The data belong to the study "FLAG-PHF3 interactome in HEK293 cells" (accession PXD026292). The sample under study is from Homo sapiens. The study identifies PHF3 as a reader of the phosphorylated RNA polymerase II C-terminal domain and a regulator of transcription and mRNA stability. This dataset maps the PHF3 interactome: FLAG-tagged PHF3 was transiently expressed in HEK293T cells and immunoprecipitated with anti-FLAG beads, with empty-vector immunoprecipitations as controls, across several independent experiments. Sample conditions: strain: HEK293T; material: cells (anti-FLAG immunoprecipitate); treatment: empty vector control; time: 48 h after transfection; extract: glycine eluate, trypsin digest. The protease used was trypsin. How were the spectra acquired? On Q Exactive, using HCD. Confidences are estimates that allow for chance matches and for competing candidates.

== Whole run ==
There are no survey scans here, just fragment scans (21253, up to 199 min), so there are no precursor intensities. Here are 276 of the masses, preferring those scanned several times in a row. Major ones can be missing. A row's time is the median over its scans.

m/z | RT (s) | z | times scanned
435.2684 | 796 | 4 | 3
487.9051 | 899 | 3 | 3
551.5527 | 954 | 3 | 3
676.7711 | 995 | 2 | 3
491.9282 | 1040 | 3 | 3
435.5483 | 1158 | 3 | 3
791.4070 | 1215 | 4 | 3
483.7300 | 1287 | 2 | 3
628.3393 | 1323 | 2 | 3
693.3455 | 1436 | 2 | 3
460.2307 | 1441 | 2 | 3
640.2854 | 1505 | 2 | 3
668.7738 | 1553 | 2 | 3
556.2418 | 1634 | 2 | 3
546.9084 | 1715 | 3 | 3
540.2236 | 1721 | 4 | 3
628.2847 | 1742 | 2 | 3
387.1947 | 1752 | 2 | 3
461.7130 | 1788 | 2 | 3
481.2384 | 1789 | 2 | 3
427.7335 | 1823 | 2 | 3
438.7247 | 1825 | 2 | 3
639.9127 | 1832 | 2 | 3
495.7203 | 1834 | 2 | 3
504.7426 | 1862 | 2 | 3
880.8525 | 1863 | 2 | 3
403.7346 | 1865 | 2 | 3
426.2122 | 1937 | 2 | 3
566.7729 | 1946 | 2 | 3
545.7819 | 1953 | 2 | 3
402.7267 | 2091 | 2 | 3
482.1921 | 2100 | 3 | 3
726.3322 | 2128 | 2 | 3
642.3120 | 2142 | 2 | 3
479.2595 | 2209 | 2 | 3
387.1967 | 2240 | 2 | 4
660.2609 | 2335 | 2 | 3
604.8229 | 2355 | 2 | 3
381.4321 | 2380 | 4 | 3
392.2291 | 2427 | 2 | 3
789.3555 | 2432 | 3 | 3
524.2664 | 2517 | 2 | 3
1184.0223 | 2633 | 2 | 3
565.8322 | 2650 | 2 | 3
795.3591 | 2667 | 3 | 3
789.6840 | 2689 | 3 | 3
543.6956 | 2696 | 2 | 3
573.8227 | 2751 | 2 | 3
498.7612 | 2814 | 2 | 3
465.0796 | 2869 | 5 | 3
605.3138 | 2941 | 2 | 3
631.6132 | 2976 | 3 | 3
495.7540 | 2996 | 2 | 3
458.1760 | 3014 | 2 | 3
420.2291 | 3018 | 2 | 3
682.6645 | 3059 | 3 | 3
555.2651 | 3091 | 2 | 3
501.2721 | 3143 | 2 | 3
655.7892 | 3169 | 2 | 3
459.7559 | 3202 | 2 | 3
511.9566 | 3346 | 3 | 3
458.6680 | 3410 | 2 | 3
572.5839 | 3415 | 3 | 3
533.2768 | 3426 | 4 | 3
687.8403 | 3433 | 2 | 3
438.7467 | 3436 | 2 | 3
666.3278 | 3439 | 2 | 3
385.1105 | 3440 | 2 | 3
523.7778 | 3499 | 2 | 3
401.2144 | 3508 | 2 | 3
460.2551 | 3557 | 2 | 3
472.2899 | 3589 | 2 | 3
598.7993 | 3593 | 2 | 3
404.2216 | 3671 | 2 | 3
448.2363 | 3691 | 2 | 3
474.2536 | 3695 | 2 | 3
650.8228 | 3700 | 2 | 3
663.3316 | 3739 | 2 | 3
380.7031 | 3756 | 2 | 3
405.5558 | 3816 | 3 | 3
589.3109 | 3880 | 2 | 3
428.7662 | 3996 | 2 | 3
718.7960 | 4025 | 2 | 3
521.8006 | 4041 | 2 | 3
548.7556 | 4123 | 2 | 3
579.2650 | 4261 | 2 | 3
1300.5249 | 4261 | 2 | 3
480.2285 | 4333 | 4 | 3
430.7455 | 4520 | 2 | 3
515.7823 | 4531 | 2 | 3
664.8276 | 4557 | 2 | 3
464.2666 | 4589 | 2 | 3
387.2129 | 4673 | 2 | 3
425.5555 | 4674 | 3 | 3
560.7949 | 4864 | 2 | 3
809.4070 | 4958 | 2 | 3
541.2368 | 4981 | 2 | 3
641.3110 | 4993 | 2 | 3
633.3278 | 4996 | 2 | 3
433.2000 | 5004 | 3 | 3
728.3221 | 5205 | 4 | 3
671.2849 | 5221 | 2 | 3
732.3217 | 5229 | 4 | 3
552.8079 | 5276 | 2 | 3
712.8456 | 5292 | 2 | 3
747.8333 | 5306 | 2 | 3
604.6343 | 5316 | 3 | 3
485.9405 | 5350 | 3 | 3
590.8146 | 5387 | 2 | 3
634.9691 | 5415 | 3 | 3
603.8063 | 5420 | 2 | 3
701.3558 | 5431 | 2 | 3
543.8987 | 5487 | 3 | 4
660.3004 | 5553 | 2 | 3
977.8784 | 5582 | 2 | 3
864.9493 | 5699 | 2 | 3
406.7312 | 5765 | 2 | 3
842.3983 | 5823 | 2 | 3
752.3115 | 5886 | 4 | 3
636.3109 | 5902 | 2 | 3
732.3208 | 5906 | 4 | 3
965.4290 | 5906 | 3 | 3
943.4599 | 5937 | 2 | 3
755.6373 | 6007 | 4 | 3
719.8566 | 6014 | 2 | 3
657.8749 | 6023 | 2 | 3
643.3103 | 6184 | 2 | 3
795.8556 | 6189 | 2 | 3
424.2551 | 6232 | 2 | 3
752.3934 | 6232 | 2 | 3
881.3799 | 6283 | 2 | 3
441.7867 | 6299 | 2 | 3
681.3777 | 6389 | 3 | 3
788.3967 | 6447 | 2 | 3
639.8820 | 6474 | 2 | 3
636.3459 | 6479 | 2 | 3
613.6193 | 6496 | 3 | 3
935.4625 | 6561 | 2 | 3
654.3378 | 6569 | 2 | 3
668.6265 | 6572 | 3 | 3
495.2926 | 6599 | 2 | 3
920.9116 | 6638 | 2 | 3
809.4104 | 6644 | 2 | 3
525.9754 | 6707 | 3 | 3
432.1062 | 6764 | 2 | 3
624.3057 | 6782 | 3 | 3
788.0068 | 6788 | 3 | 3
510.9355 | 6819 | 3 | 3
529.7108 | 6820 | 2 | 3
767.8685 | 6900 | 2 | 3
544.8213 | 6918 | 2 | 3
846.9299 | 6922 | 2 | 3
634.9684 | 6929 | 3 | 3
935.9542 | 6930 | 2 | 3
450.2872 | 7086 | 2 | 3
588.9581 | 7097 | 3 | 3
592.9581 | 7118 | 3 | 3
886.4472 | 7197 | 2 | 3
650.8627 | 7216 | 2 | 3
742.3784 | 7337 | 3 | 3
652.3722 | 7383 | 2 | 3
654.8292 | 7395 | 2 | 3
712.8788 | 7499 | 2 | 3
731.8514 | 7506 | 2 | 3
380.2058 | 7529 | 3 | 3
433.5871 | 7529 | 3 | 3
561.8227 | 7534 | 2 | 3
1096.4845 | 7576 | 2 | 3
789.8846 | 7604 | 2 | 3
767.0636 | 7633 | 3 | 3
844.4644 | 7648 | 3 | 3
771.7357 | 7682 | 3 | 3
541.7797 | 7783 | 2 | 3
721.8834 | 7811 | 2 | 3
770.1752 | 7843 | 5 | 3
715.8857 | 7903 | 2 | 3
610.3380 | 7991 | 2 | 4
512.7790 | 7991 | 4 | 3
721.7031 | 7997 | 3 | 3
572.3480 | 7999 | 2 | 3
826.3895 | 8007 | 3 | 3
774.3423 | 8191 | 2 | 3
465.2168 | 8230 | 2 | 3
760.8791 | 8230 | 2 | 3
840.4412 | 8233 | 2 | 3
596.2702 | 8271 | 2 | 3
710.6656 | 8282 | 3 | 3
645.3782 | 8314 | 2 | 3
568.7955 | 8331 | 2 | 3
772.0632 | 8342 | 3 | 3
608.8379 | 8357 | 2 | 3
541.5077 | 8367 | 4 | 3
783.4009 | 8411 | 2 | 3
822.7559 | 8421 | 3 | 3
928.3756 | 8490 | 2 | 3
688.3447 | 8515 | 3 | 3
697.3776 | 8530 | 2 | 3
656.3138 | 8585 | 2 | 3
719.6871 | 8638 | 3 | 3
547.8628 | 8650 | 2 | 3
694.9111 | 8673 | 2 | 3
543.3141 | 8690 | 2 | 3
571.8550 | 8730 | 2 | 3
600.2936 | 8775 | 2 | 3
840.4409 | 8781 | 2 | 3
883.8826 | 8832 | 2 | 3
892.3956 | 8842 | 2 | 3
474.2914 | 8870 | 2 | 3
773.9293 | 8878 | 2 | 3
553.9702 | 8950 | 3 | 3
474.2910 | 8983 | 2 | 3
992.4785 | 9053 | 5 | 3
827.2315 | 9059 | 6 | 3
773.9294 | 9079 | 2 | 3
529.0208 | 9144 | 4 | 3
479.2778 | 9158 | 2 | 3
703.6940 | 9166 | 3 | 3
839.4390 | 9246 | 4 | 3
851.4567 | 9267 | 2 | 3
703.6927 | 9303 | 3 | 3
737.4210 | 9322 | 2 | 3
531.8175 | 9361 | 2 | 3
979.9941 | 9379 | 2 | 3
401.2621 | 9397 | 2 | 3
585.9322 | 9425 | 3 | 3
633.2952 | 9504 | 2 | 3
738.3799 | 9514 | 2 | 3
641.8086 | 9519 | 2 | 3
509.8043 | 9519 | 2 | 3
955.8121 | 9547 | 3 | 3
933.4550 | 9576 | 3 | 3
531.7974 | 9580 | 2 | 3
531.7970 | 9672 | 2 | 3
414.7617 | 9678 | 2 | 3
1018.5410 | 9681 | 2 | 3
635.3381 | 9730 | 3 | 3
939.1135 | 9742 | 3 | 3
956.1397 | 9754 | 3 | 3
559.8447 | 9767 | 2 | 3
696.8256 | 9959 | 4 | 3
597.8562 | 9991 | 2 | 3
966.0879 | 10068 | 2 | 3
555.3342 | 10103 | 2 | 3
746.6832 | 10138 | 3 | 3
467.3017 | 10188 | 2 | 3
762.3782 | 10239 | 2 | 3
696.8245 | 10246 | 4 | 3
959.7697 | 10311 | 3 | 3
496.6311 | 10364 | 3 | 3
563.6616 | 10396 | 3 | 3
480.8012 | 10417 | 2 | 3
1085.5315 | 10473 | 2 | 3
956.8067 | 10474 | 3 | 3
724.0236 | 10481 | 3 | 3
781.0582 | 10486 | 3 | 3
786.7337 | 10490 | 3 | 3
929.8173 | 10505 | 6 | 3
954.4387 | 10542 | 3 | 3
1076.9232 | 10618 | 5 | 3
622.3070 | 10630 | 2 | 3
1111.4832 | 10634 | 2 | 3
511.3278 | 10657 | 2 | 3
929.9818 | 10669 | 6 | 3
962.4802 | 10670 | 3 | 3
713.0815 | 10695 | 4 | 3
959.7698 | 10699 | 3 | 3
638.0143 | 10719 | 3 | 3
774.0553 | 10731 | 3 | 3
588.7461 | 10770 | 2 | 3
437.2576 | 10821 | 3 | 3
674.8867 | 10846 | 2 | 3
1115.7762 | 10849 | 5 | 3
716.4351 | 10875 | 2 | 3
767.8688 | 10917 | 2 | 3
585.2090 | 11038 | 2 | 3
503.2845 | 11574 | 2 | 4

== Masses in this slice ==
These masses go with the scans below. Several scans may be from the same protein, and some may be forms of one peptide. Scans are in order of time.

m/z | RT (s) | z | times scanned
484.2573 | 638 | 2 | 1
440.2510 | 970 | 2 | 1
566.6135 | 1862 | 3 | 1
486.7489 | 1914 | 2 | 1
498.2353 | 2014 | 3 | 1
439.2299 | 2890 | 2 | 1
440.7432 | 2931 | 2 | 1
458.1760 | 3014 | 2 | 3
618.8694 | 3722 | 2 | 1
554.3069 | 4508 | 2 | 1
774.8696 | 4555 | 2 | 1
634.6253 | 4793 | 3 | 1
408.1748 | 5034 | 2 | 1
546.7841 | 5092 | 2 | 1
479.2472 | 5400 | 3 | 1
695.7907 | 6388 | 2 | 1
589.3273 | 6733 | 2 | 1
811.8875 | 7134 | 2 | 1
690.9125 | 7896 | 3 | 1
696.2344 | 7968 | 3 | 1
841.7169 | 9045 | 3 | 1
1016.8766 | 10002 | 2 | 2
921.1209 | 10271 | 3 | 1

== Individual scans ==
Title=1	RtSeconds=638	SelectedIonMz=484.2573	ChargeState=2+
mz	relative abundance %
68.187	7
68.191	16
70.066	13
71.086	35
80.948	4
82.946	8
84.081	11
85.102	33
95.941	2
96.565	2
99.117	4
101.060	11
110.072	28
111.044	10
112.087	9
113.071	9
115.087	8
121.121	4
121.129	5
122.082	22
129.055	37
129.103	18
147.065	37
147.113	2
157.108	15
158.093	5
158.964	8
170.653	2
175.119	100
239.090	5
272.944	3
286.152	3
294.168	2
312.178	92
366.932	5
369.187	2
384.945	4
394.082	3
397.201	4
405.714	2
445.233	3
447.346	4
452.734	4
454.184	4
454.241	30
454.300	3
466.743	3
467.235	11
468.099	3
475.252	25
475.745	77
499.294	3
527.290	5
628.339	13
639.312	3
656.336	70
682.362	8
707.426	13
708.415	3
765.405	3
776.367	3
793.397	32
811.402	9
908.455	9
Sequence: REQLEHR (0.98)
Annotated peaks: immonium H 110.07; immonium R-NH3 112.09; y1-H2O 157.11; y1-NH3 158.09; y1 175.12; b2 286.15; y2-H2O 294.17; y2 312.18; b6^2 397.20; precursor-H2O^2 475.25; precursor-NH3^2 475.75; b4 527.29; a5 628.34; b5-NH3 639.31; b5 656.34; y5 682.36; a6 765.41; b6-NH3 776.37; b6 793.40; y6 811.40

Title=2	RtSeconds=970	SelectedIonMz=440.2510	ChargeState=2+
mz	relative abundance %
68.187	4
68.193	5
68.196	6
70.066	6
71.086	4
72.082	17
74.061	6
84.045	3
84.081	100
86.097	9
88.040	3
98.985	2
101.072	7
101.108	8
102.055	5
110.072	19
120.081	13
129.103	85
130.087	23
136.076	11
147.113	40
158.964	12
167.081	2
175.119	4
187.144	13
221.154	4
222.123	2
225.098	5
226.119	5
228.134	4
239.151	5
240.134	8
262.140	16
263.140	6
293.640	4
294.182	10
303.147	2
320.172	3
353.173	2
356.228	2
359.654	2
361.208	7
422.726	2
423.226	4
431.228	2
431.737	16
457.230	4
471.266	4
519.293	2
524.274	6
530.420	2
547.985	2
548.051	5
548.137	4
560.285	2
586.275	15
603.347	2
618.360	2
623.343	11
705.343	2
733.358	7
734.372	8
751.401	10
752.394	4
Sequence: KQVYVDK (0.99)
Annotated peaks: immonium V 72.08; immonium Q-NH3 84.05; immonium K-NH3 84.08; immonium D 88.04; immonium Q 101.07; a1 101.11; y1-H2O 129.10; y1-NH3 130.09; immonium Y 136.08; y1 147.11; b2-H2O 239.15; b2-NH3 240.13; y2 262.14; b3 356.23; y3 361.21; precursor-NH3^2 431.74; b4 519.29; y4 524.27; b5 618.36; y5 623.34; y6-NH3 734.37; y6 751.40

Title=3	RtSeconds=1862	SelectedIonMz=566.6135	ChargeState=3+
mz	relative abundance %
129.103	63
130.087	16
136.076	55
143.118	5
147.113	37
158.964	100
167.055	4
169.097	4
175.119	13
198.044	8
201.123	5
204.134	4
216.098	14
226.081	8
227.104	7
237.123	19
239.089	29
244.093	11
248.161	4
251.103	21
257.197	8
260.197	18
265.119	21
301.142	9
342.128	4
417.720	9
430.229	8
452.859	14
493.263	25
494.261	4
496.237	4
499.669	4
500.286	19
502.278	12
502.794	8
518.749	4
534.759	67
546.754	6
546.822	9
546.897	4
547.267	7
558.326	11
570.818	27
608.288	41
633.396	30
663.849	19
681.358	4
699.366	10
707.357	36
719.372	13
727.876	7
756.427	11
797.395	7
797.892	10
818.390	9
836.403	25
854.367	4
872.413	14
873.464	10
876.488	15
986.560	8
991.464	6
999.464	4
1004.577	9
Sequence: KKDPETYEVDSGTTK (0.99)
Annotated peaks: b2^2 129.10; y1-NH3 130.09; immonium Y 136.08; y1 147.11; y2 248.16; b2 257.20; internal DPE 342.13; y5 493.26; b8^2 496.24; y6 608.29; b6-H2O 681.36; b6 699.37; y7 707.36; y8-H2O 818.39; y8 836.40; b8 991.46; y9 999.46

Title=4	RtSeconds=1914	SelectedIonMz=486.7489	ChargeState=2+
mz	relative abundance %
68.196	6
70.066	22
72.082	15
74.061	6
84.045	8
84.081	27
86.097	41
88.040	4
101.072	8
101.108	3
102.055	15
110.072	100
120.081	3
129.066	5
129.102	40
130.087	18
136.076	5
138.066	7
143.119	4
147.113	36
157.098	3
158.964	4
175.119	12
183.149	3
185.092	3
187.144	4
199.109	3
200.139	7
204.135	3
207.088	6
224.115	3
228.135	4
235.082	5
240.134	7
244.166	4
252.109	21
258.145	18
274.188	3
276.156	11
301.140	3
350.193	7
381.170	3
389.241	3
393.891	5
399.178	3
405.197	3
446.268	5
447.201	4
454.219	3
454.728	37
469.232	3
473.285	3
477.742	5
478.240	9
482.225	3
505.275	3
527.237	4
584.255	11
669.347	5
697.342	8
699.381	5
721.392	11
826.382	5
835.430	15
Sequence: HNFQGIEK (0.99)
Annotated peaks: immonium E-H2O 84.05; immonium K-NH3 84.08; immonium L/I 86.10; immonium Q 101.07; immonium K 101.11; immonium E 102.06; immonium H 110.07; immonium F 120.08; y1-H2O 129.10; y1-NH3 130.09; y1 147.11; a2 224.12; b2-NH3 235.08; b2 252.11; y2-H2O 258.15; y2 276.16; b3-H2O 381.17; y3 389.24; b3 399.18; internal NFQG 447.20; precursor-H2O^2 477.74; precursor-NH3^2 478.24; b4 527.24; b5 584.26; a6 669.35; b6 697.34; y6 721.39; b7 826.38; y7 835.43

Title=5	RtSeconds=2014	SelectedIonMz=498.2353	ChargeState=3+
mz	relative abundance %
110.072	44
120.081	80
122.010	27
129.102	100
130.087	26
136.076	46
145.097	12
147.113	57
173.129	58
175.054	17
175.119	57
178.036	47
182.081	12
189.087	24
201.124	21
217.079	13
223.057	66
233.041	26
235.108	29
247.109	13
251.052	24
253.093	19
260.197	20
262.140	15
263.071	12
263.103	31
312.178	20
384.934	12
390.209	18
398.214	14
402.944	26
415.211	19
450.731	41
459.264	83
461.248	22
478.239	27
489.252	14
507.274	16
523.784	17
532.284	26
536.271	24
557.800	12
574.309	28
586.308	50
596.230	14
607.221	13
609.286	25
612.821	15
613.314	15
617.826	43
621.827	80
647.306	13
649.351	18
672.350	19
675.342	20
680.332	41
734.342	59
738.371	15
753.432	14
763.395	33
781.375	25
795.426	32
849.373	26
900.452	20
Sequence: C[+45.9877]TAGTLHNLSHHR (0.99)
Annotated peaks: immonium H 110.07; a1 122.01; y1 175.12; a2 223.06; b2-H2O 233.04; b2 251.05; y2 312.18; y7^2 450.73; y8^2 507.27; y4 536.27; y9^2 557.80; y10^2 586.31; y11-H2O^2 612.82; y11-NH3^2 613.31; y11^2 621.83; y5 649.35; y12^2 672.35; y6 763.40; y7 900.45

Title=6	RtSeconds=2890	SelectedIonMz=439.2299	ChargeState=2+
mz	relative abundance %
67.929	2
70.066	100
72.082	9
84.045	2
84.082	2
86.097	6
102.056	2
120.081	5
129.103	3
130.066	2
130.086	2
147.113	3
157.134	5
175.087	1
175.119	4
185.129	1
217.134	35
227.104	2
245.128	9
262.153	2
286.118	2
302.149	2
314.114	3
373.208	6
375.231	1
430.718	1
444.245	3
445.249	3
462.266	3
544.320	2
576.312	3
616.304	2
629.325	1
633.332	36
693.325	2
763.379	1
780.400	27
Sequence: PFGNSISR (0.90)
Annotated peaks: immonium P 70.07; immonium L/I 86.10; immonium F 120.08; y1 175.12; a2 217.13; b2 245.13; y2 262.15; b3 302.15; y3 375.23; precursor-NH3^2 430.72; y4 462.27; y5 576.31; b6 616.30; y6 633.33; y7-NH3 763.38; y7 780.40

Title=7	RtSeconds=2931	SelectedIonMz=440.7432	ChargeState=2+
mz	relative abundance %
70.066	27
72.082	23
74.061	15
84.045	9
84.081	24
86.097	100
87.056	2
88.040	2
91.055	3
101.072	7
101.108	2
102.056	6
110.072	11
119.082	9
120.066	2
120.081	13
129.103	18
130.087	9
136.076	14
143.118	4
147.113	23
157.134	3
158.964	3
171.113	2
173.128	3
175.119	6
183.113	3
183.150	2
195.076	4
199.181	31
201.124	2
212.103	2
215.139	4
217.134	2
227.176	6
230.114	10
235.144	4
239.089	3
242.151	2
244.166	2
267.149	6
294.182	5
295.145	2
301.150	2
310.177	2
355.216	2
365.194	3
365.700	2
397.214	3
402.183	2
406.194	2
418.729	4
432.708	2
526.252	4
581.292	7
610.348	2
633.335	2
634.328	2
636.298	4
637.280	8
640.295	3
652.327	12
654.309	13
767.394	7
Sequence: LLQESYK (0.99)
Annotated peaks: immonium E-H2O 84.05; immonium K-NH3 84.08; immonium L/I 86.10; immonium Q 101.07; immonium K 101.11; immonium E 102.06; y1-H2O 129.10; y1-NH3 130.09; immonium Y 136.08; y1 147.11; a2 199.18; b2 227.18; internal LQ 242.15; y2 310.18; y4 526.25; y5-H2O 636.30; y5-NH3 637.28; y5 654.31; y6 767.39

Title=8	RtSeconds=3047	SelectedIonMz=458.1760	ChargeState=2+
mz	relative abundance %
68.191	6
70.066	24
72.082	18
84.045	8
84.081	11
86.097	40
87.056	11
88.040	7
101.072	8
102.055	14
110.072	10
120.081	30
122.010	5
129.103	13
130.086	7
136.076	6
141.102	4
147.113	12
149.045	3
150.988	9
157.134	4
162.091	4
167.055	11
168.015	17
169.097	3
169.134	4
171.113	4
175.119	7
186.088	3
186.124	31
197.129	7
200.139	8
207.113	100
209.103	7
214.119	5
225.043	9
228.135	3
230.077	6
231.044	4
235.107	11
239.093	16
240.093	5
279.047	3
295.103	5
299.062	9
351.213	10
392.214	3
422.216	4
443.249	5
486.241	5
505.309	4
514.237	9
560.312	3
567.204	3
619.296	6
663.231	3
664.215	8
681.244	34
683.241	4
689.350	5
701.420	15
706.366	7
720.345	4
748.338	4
Sequence: SFNRNEC[+45.9877] (0.95)
Annotated peaks: immonium E-H2O 84.05; immonium N 87.06; immonium E 102.06; immonium F 120.08; y1 168.02; a2 207.11; b2 235.11; y2-H2O 279.05; internal NRNE 514.24; y4 567.20; b5 619.30; y5-H2O 663.23; y5-NH3 664.22; y5 681.24; a6 720.35; b6 748.34

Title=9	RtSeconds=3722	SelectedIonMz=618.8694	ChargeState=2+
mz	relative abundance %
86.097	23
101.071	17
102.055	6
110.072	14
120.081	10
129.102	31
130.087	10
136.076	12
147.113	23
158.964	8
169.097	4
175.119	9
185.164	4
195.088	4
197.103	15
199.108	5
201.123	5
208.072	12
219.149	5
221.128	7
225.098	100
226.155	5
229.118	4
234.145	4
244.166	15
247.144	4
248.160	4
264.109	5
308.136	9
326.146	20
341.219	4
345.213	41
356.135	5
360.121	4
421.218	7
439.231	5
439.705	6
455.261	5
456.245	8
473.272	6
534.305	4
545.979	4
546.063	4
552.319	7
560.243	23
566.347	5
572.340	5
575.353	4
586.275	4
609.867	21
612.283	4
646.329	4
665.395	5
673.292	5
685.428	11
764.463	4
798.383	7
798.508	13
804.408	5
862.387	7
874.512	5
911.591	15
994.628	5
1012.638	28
Sequence: SHTILLVQPTK (0.99)
Annotated peaks: immonium L/I 86.10; immonium Q 101.07; immonium H 110.07; y1-H2O 129.10; y1-NH3 130.09; y1 147.11; a2 197.10; internal PT 199.11; b2 225.10; y2 248.16; b3-H2O 308.14; b3 326.15; internal LVQ 341.22; y3 345.21; b4-H2O 421.22; b4 439.23; y4-H2O 455.26; y4-NH3 456.25; y4 473.27; b5-H2O 534.31; b5 552.32; y10-H2O^2 566.35; y5 572.34; y10^2 575.35; precursor-H2O^2 609.87; b6 665.40; y6 685.43; b7 764.46; y7 798.51; b8-H2O 874.51; y8 911.59; y9-H2O 994.63; y9 1012.64

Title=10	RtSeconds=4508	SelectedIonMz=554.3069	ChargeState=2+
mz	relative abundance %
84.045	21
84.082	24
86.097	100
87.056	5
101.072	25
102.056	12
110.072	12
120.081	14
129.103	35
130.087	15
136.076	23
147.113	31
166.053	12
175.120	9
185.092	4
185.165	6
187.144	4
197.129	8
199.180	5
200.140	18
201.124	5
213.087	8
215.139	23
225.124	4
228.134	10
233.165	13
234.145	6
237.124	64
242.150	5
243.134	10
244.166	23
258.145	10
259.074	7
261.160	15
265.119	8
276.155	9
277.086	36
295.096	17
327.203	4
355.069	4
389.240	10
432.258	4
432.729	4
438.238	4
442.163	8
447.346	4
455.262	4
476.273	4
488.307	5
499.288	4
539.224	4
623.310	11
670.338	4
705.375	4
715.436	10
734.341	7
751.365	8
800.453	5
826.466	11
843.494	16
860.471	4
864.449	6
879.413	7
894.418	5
Sequence: TYQNLVIEK (0.99)
Annotated peaks: immonium E-H2O 84.05; immonium K-NH3 84.08; immonium L/I 86.10; immonium N 87.06; immonium Q 101.07; immonium E 102.06; y1-H2O 129.10; y1-NH3 130.09; immonium Y 136.08; y1 147.11; a2 237.12; y2-H2O 258.15; b2 265.12; y2 276.16; internal NLV 327.20; y3 389.24; internal QNLV 455.26; y4 488.31; y6 715.44; y7-NH3 826.47; y7 843.49

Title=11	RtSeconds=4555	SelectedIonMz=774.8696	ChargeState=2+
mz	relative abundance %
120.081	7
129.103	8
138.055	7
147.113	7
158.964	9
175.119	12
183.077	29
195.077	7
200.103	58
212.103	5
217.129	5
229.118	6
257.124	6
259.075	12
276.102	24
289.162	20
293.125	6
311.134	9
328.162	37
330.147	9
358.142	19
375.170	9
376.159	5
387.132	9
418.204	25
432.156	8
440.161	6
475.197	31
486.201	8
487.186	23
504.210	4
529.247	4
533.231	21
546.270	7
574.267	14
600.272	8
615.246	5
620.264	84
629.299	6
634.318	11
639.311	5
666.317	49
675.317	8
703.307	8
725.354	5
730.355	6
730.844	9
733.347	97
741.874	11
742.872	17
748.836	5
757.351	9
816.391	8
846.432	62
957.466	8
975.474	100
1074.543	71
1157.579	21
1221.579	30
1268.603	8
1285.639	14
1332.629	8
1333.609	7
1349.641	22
Sequence: AQQM[+15.9949]VEILSDENR (0.99)
Annotated peaks: y1 175.12; b2-NH3 183.08; b2 200.10; internal VE 229.12; internal QQ 257.12; internal QM[+15.9949] 276.10; y2 289.16; b3-NH3 311.13; b3 328.16; internal QM[+15.9949]V 375.17; y3 418.20; b4 475.20; internal QM[+15.9949]VE 504.21; y4 533.23; a5 546.27; b5 574.27; y5 620.26; b6-CH4SO 639.31; y11-H2O^2 666.32; y11^2 675.32; b6 703.31; y12-NH3^2 730.84; y6 733.35; precursor-CH4SO^2 742.87; b7 816.39; y7 846.43; y8-H2O 957.47; y8 975.47; y9 1074.54; y10-CH4SO 1157.58; y10 1221.58; y11-CH4SO 1285.64; y11 1349.64

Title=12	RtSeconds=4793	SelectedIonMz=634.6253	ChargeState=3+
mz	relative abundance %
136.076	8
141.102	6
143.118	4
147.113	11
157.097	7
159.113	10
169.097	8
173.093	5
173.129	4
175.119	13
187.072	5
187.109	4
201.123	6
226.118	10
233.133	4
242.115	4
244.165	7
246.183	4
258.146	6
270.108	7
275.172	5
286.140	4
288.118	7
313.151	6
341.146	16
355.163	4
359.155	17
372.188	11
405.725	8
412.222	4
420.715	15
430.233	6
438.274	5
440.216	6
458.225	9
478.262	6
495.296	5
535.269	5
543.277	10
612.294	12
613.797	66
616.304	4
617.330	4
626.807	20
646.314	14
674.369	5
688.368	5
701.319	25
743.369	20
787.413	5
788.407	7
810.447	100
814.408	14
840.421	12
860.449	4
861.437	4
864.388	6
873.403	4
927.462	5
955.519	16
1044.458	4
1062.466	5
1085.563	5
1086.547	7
Sequence: GVNTVFHC[+45.9877]ASPPPSSNNK (0.90)
Annotated peaks: y1 147.11; b2 157.10; b4-NH3 355.16; b4 372.19; y8^2 420.72; y6 646.31; y7 743.37; y8 840.42; y16-H2O^2 864.39; y9 927.46
Probable second peptide in the scan: GSPAPAVLAEEAR [z=2] - y1 175.12; b3 242.12; b4 313.15; y6 688.37; y9 955.52

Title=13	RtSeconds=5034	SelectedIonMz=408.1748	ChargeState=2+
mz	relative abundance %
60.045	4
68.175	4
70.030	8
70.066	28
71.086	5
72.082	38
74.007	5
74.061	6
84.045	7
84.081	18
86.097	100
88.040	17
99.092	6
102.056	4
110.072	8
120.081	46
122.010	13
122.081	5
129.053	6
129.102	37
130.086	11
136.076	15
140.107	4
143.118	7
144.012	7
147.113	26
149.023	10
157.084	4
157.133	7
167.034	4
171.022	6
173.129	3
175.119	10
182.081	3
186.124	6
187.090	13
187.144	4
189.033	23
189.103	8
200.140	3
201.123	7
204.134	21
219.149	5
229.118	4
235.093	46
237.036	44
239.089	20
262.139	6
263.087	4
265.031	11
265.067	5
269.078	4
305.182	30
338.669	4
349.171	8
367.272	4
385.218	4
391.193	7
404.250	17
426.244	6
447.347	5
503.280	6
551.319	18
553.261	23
Sequence: DC[+45.9877]FVTGK (0.95)
Annotated peaks: immonium V 72.08; immonium T 74.06; immonium K-NH3 84.08; a1 88.04; immonium F 120.08; y1-H2O 129.10; y1-NH3 130.09; y1 147.11; y2-H2O 186.12; y2 204.13; a2 237.04; b2 265.03; y3 305.18; y4 404.25; y5 551.32

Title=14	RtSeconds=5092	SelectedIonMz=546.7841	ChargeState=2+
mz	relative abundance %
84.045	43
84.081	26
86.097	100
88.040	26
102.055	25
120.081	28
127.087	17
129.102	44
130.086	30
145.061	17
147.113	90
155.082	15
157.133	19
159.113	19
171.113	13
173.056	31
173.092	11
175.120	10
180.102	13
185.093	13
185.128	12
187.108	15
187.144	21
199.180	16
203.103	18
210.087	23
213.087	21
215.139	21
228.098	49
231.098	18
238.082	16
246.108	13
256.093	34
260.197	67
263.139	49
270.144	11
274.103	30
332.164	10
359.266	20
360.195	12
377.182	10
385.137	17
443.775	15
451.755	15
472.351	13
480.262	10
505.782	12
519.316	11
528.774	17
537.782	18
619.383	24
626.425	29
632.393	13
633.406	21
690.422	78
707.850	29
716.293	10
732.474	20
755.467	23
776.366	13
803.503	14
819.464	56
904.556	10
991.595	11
Sequence: DGTEAM[+15.9949]LVLK (0.99)
Annotated peaks: immonium E-H2O 84.05; immonium K-NH3 84.08; immonium L/I 86.10; a1 88.04; immonium E 102.06; y1-H2O 129.10; y1-NH3 130.09; a2 145.06; y1 147.11; b2 173.06; internal TE-CO 203.10; internal TE-H2O 213.09; internal TE 231.10; a3 246.11; b3-H2O 256.09; y2 260.20; b3 274.10; internal AM[+15.9949]L 332.16; y3 359.27; internal M[+15.9949]LV 360.20; b4-H2O 385.14; y8-H2O^2 451.76; y4 472.35; y9-H2O^2 480.26; precursor-H2O^2 537.78; y5 619.38; y6-CH4SO 626.43; y6 690.42; b7-H2O 716.29; y7-CH4SO 755.47; y7 819.46

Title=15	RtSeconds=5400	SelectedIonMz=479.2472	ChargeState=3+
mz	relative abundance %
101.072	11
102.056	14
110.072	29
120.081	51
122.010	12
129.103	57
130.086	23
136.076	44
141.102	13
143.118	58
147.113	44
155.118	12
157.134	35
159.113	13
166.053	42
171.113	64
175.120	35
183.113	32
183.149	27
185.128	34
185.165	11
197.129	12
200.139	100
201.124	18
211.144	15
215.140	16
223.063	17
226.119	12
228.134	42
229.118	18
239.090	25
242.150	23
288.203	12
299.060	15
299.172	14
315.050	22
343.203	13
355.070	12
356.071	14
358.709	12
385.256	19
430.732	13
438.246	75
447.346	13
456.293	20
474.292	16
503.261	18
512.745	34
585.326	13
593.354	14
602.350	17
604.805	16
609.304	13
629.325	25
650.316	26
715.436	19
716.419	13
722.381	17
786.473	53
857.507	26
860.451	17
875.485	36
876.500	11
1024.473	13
Sequence: NLALC[+45.9877]PANHAPLR (0.99)
Annotated peaks: immonium H 110.07; y1 175.12; a2 200.14; b2 228.13; y2 288.20; b3 299.17; y3 385.26; y8^2 438.25; y4 456.29; y9^2 512.75; y5 593.35; y11^2 604.81; y8 875.49; y9 1024.47

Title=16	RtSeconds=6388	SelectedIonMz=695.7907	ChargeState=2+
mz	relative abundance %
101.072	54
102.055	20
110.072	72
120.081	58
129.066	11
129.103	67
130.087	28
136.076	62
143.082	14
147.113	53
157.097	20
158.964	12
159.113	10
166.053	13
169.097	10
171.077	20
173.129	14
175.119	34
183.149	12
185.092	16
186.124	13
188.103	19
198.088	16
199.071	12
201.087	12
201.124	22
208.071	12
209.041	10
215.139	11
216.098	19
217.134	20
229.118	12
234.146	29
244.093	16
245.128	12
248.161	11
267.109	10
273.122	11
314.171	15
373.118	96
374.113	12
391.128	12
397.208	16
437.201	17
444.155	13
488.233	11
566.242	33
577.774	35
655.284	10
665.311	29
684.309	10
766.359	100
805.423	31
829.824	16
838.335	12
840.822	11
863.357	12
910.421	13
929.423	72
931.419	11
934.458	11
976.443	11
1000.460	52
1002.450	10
Sequence: ENM[+15.9949]AYTVEC[+45.9877]LR (0.99)
Annotated peaks: a1 102.06; immonium Y 136.08; y1 175.12; a2 216.10; b2 244.09; b3-H2O 373.12; b3 391.13; y3 437.20; b4-H2O 444.16; y4 566.24; y5 665.31; y6 766.36; y7 929.42; y8 1000.46

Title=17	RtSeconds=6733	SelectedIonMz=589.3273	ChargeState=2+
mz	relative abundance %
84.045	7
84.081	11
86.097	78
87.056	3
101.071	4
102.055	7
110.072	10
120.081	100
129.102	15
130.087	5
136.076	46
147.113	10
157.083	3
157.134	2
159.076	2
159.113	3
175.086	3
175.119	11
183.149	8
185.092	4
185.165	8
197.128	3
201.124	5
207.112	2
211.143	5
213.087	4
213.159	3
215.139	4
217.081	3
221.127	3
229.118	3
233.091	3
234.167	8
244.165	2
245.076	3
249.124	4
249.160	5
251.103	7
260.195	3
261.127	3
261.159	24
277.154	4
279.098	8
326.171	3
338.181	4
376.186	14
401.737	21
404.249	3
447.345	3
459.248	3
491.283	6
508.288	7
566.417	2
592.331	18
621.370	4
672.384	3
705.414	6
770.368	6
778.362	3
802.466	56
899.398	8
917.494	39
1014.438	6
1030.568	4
Sequence: FLDPITSSGIK (0.99)
Annotated peaks: immonium K-NH3 84.08; immonium L/I 86.10; immonium F 120.08; y1-H2O 129.10; y1-NH3 130.09; y1 147.11; internal PI-CO 183.15; internal DP-CO 185.09; internal IT-H2O 197.13; internal LD-CO 201.12; internal PI 211.14; internal DP 213.09; internal IT 215.14; internal LD 229.12; y2 260.20; b2 261.16; internal LDP 326.17; b3 376.19; y8^2 401.74; y4 404.25; y9^2 459.25; y5 491.28; y6 592.33; y7 705.41; y8 802.47; y9 917.49; y10 1030.57

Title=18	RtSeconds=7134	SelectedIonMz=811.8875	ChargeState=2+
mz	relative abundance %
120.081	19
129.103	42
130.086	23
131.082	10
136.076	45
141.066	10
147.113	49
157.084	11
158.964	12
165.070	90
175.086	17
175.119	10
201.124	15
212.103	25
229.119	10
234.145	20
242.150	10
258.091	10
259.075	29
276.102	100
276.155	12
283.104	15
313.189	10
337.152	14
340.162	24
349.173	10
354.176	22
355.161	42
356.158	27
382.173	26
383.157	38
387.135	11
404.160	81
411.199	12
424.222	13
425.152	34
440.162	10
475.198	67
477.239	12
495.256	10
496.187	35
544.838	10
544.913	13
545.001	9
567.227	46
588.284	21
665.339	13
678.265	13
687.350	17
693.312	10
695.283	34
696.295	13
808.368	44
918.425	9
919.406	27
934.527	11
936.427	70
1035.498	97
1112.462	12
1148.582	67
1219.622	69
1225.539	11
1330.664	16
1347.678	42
Sequence: M[+15.9949]QQALVQLQAAC[+45.9877]EK (0.99)
Annotated peaks: y1-H2O 129.10; y1-NH3 130.09; y1 147.11; b2-CH4SO 212.10; internal QL 242.15; b2-H2O 258.09; b2-NH3 259.08; b2 276.10; y2 276.16; internal QAL 313.19; b3-CH4SO 340.16; b3-NH3 387.14; b3 404.16; b4-CH4SO 411.20; y3 425.15; b4 475.20; y4 496.19; y5 567.23; b5 588.28; y12-H2O^2 665.34; y6-NH3 678.27; b6 687.35; y6 695.28; y7 808.37; y8-H2O 918.43; y8-NH3 919.41; y8 936.43; y9 1035.50; y10 1148.58; y11 1219.62; y12-NH3 1330.66; y12 1347.68

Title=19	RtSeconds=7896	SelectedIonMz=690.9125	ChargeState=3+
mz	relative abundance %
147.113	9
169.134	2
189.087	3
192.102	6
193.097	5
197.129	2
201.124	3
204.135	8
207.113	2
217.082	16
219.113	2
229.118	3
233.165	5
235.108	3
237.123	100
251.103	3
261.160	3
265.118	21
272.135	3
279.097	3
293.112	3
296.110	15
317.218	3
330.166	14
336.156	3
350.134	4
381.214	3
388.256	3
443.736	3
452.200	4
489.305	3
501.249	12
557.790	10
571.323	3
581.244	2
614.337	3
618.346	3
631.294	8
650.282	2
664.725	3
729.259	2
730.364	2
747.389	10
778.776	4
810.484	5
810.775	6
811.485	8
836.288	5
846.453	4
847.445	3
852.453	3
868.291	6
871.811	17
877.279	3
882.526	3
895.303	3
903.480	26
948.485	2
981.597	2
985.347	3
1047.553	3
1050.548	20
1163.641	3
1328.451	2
Sequence: TYADYESVNEC[+45.9877]M[+15.9949]EGVC[+45.9877]K with a sodium ion in place of a proton (+21.982 Da); the site is not settled (0.90)
Annotated peaks: y1 147.11; a2 237.12; b2 265.12; y2 296.11; b3 336.16; internal YAD 350.13; y4 452.20; y5 581.24; y11^2 664.73; y13-CH4SO^2 778.78; y13^2 810.78; y14-CH4SO^2 836.29; y14^2 868.29; y7 877.28; y15-NH3^2 895.30; y16^2 985.35; y11 1328.45

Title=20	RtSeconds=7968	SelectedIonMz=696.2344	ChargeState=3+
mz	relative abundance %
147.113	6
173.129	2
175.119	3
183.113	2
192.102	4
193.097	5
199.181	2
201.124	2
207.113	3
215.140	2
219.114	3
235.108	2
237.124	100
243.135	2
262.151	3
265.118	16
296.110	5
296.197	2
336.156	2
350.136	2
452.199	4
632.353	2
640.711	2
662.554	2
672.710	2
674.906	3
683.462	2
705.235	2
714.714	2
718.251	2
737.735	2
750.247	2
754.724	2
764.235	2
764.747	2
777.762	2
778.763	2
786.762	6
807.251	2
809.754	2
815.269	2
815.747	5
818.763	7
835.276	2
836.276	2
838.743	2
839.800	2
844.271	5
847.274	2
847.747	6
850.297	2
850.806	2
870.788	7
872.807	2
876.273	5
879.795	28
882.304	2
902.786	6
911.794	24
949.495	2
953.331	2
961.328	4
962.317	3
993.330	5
Against scan 19, the neutral mass is about 15.97 Da heavier. Shared peaks include that scan's b2, b3, y1, y2 and y4. Shifted by that mass, divided by the ion's charge: that scan's y11^2 to 672.71, y13^2 to 818.76, y14^2 to 876.27, y16^2 to 993.33.
Sequence: TYADYESVNEC[+45.9877]M[+15.9949]EGVC[+45.9877]K, carrying a calcium ion in place of two protons (+37.947 Da) at an undetermined site (0.90)
Annotated peaks: y1 147.11; internal YA-CO 207.11; internal YA 235.11; a2 237.12; b2 265.12; y2 296.11; b3 336.16; internal YAD 350.14; y4 452.20; y11-CH4SO^2 640.71; y16^3 662.55; y11^2 672.71; precursor-CH4SO^3 674.91; y13-CH4SO^2 786.76; y13-H2O^2 809.75; y13^2 818.76; y14-CH4SO^2 844.27; y14^2 876.27; y15-CH4SO^2 879.80; y15-H2O^2 902.79; y15^2 911.79; y16-CH4SO^2 961.33; y16^2 993.33

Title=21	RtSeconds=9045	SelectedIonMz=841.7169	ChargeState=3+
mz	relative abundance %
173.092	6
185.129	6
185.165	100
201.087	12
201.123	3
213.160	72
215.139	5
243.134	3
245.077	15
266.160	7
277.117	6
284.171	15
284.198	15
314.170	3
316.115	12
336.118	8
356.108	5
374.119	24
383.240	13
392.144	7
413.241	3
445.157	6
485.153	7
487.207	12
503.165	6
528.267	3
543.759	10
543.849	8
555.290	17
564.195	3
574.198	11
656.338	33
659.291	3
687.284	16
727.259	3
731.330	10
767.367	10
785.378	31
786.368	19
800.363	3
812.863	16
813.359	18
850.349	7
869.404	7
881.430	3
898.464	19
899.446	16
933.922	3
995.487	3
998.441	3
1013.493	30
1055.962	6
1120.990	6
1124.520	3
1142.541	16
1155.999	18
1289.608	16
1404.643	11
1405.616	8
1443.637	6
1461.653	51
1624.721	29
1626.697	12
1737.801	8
Sequence: VLAEDEELYGDFEDLETGDVHK (0.99)
Annotated peaks: internal AE-CO 173.09; internal LA 185.13; a2 185.17; internal AE 201.09; b2 213.16; internal EL-CO 215.14; internal EL 243.13; internal ED 245.08; y2-H2O 266.16; internal FE 277.12; y2 284.17; b3 284.20; internal LAE 314.17; internal AED 316.12; internal YGD 336.12; internal EDE-H2O 356.11; internal EDE 374.12; y3 383.24; internal DFE 392.14; b4 413.24; internal AEDE 445.16; internal DEEL 487.21; internal EDEE 503.17; b5 528.27; y5 555.29; y6 656.34; y13^2 731.33; y7-H2O 767.37; y7 785.38; y14^2 812.86; y14^2 iso1 813.36; y15^2 869.40; b8-H2O 881.43; y8 898.46; b8 899.45; y16^2 933.92; y9-H2O 995.49; y17^2 998.44; y9 1013.49; y18^2 1055.96; y10-H2O 1124.52; y10 1142.54; y20^2 1156.00; y11 1289.61; y12 1404.64; y13-H2O 1443.64; y13 1461.65; y14 1624.72; y15 1737.80

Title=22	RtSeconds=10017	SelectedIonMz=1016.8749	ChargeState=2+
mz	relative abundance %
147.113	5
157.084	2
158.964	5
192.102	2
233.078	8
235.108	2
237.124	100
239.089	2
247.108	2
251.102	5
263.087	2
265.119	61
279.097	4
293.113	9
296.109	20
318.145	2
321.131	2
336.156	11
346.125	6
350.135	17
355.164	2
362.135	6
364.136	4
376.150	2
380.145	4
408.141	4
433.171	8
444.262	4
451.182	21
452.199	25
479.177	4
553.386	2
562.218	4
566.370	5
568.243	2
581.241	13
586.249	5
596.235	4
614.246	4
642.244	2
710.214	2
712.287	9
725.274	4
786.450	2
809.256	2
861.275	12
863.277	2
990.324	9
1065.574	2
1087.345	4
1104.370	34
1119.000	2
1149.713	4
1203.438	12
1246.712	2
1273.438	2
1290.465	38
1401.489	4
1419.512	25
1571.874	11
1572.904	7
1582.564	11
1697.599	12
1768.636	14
Relative to scan 19, this peptide measures about 37.98 Da lighter. Shared peaks include that scan's b2, b3, y1, y2, y4 and y5. Moved by the same mass: that scan's y11 to 1290.47.
Sequence: TYADYESVNEC[+45.9877]MEGVC[+45.9877]K (0.99)
Annotated peaks: y1 147.11; internal YA 235.11; a2 237.12; b2-H2O 247.11; internal DY-CO 251.10; b2 265.12; internal DY 279.10; internal YE 293.11; y2 296.11; b3-H2O 318.15; b3 336.16; internal YAD 350.14; internal YES-H2O 362.14; internal YES 380.15; internal DYE 408.14; b4-H2O 433.17; b4 451.18; y4 452.20; internal ADYE 479.18; y5 581.24; a5 586.25; b5-H2O 596.24; b5 614.25; y6 712.29; b6-H2O 725.27; y7 861.28; y8 990.32; y9-NH3 1087.35; y9 1104.37; y10 1203.44; y11-NH3 1273.44; y11 1290.47; y12-H2O 1401.49; y12 1419.51; y13 1582.56; y14 1697.60; y15 1768.64

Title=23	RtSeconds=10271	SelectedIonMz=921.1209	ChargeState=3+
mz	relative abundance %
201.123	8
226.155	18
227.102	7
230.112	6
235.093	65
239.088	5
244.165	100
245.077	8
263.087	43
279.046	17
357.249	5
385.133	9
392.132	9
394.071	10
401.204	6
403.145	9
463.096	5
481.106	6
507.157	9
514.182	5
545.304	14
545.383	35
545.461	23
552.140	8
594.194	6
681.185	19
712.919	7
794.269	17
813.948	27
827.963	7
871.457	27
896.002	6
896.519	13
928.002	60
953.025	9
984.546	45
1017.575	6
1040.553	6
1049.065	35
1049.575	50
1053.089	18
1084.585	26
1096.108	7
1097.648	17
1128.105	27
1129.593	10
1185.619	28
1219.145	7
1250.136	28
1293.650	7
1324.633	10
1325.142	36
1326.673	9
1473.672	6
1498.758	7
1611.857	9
Sequence: IC[+45.9877]EDSAEILDSDVLDRPLNIM[+15.9949]IPK (0.99)
Annotated peaks: y2-H2O 226.16; a2 235.09; y2 244.17; b2-H2O 245.08; b2 263.09; internal C[+45.9877]E 279.05; y3 357.25; b3 392.13; internal C[+45.9877]ED 394.07; internal SAEI 401.20; internal EDSA 403.15; internal C[+45.9877]EDS 481.11; b4 507.16; b5 594.19; y12^2 712.92; b7 794.27; y14^2 813.95; y15^2 871.46; y16-CH4SO^2 896.00; y16^2 928.00; y17^2 984.55; y18-NH3^2 1040.55; y18^2 1049.07; y18^2 iso1 1049.58; y19^2 1084.59; y20-CH4SO^2 1096.11; y9 1097.65; y20^2 1128.11; y21^2 1185.62; y22^2 1250.14; y23^2 1324.63

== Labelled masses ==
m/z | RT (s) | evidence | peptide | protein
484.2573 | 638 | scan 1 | REQLEHR | AMOT (or a close relative)
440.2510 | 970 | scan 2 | KQVYVDK | AMOT (or a close relative)
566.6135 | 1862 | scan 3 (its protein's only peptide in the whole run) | KKDPETYEVDSGTTK | POLR1F (rests on one peptide)
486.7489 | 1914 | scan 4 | HNFQGIEK | EXOC2
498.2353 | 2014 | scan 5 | C[+45.9877]TAGTLHNLSHHR | CTNNB1
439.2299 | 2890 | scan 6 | PFGNSISR | -
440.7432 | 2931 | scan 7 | LLQESYK | KNTC1
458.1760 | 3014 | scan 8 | SFNRNEC[+45.9877] | -
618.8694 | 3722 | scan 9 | SHTILLVQPTK | ERH
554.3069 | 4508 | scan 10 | TYQNLVIEK | KNTC1
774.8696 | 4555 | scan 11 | AQQM[+15.9949]VEILSDENR | AMOT
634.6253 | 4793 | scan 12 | GVNTVFHC[+45.9877]ASPPPSSNNK | NSDHL
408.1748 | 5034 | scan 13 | DC[+45.9877]FVTGK | BMS1
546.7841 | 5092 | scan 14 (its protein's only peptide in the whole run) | DGTEAM[+15.9949]LVLK | PIGU (rests on one peptide)
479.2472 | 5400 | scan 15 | NLALC[+45.9877]PANHAPLR | CTNNB1
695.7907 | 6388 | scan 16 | ENM[+15.9949]AYTVEC[+45.9877]LR | UQCRC2
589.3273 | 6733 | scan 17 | FLDPITSSGIK | ABHD12
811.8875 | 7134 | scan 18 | M[+15.9949]QQALVQLQAAC[+45.9877]EK | AMOT
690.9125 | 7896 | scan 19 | TYADYESVNEC[+45.9877]M[+15.9949]EGVC[+45.9877]K + a sodium ion in place of a proton (+21.982 Da) (site open) | ERH
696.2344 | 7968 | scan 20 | TYADYESVNEC[+45.9877]M[+15.9949]EGVC[+45.9877]K and a calcium ion in place of two protons (+37.947 Da), position not fixed by the fragments | ERH
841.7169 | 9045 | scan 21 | VLAEDEELYGDFEDLETGDVHK | BMS1
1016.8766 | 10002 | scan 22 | TYADYESVNEC[+45.9877]MEGVC[+45.9877]K | ERH
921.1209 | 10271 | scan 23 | IC[+45.9877]EDSAEILDSDVLDRPLNIM[+15.9949]IPK | TNPO1

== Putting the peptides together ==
- Scans 1, 2, 11 and 18: 4 peptides of Angiomotin (AMOT, Q4VCS5). These scans cover residues 434-446, 596-602 and 606-626 of its 1084 residues. 2 of the peptides could also come from a close relative.
- Scans 5 and 15: 2 peptides of Catenin beta-1 (CTNNB1, P35222). These scans cover residues 213-225 and 516-528 of its 781 residues.
- Scans 7 and 10: 2 peptides of Kinetochore-associated protein 1 (KNTC1, P50748). These scans cover residues 135-143 and 832-838 of its 2209 residues.
- Scans 9, 19, 20 and 22: 2 peptides of Enhancer of rudimentary homolog (ERH, P84090). These scans cover residues 2-12 and 18-34 of its 104 residues.
- Scans 13 and 21: 2 peptides of Ribosome biogenesis protein BMS1 homolog (BMS1, Q14692). These scans cover residues 756-762 and 772-793 of its 1282 residues.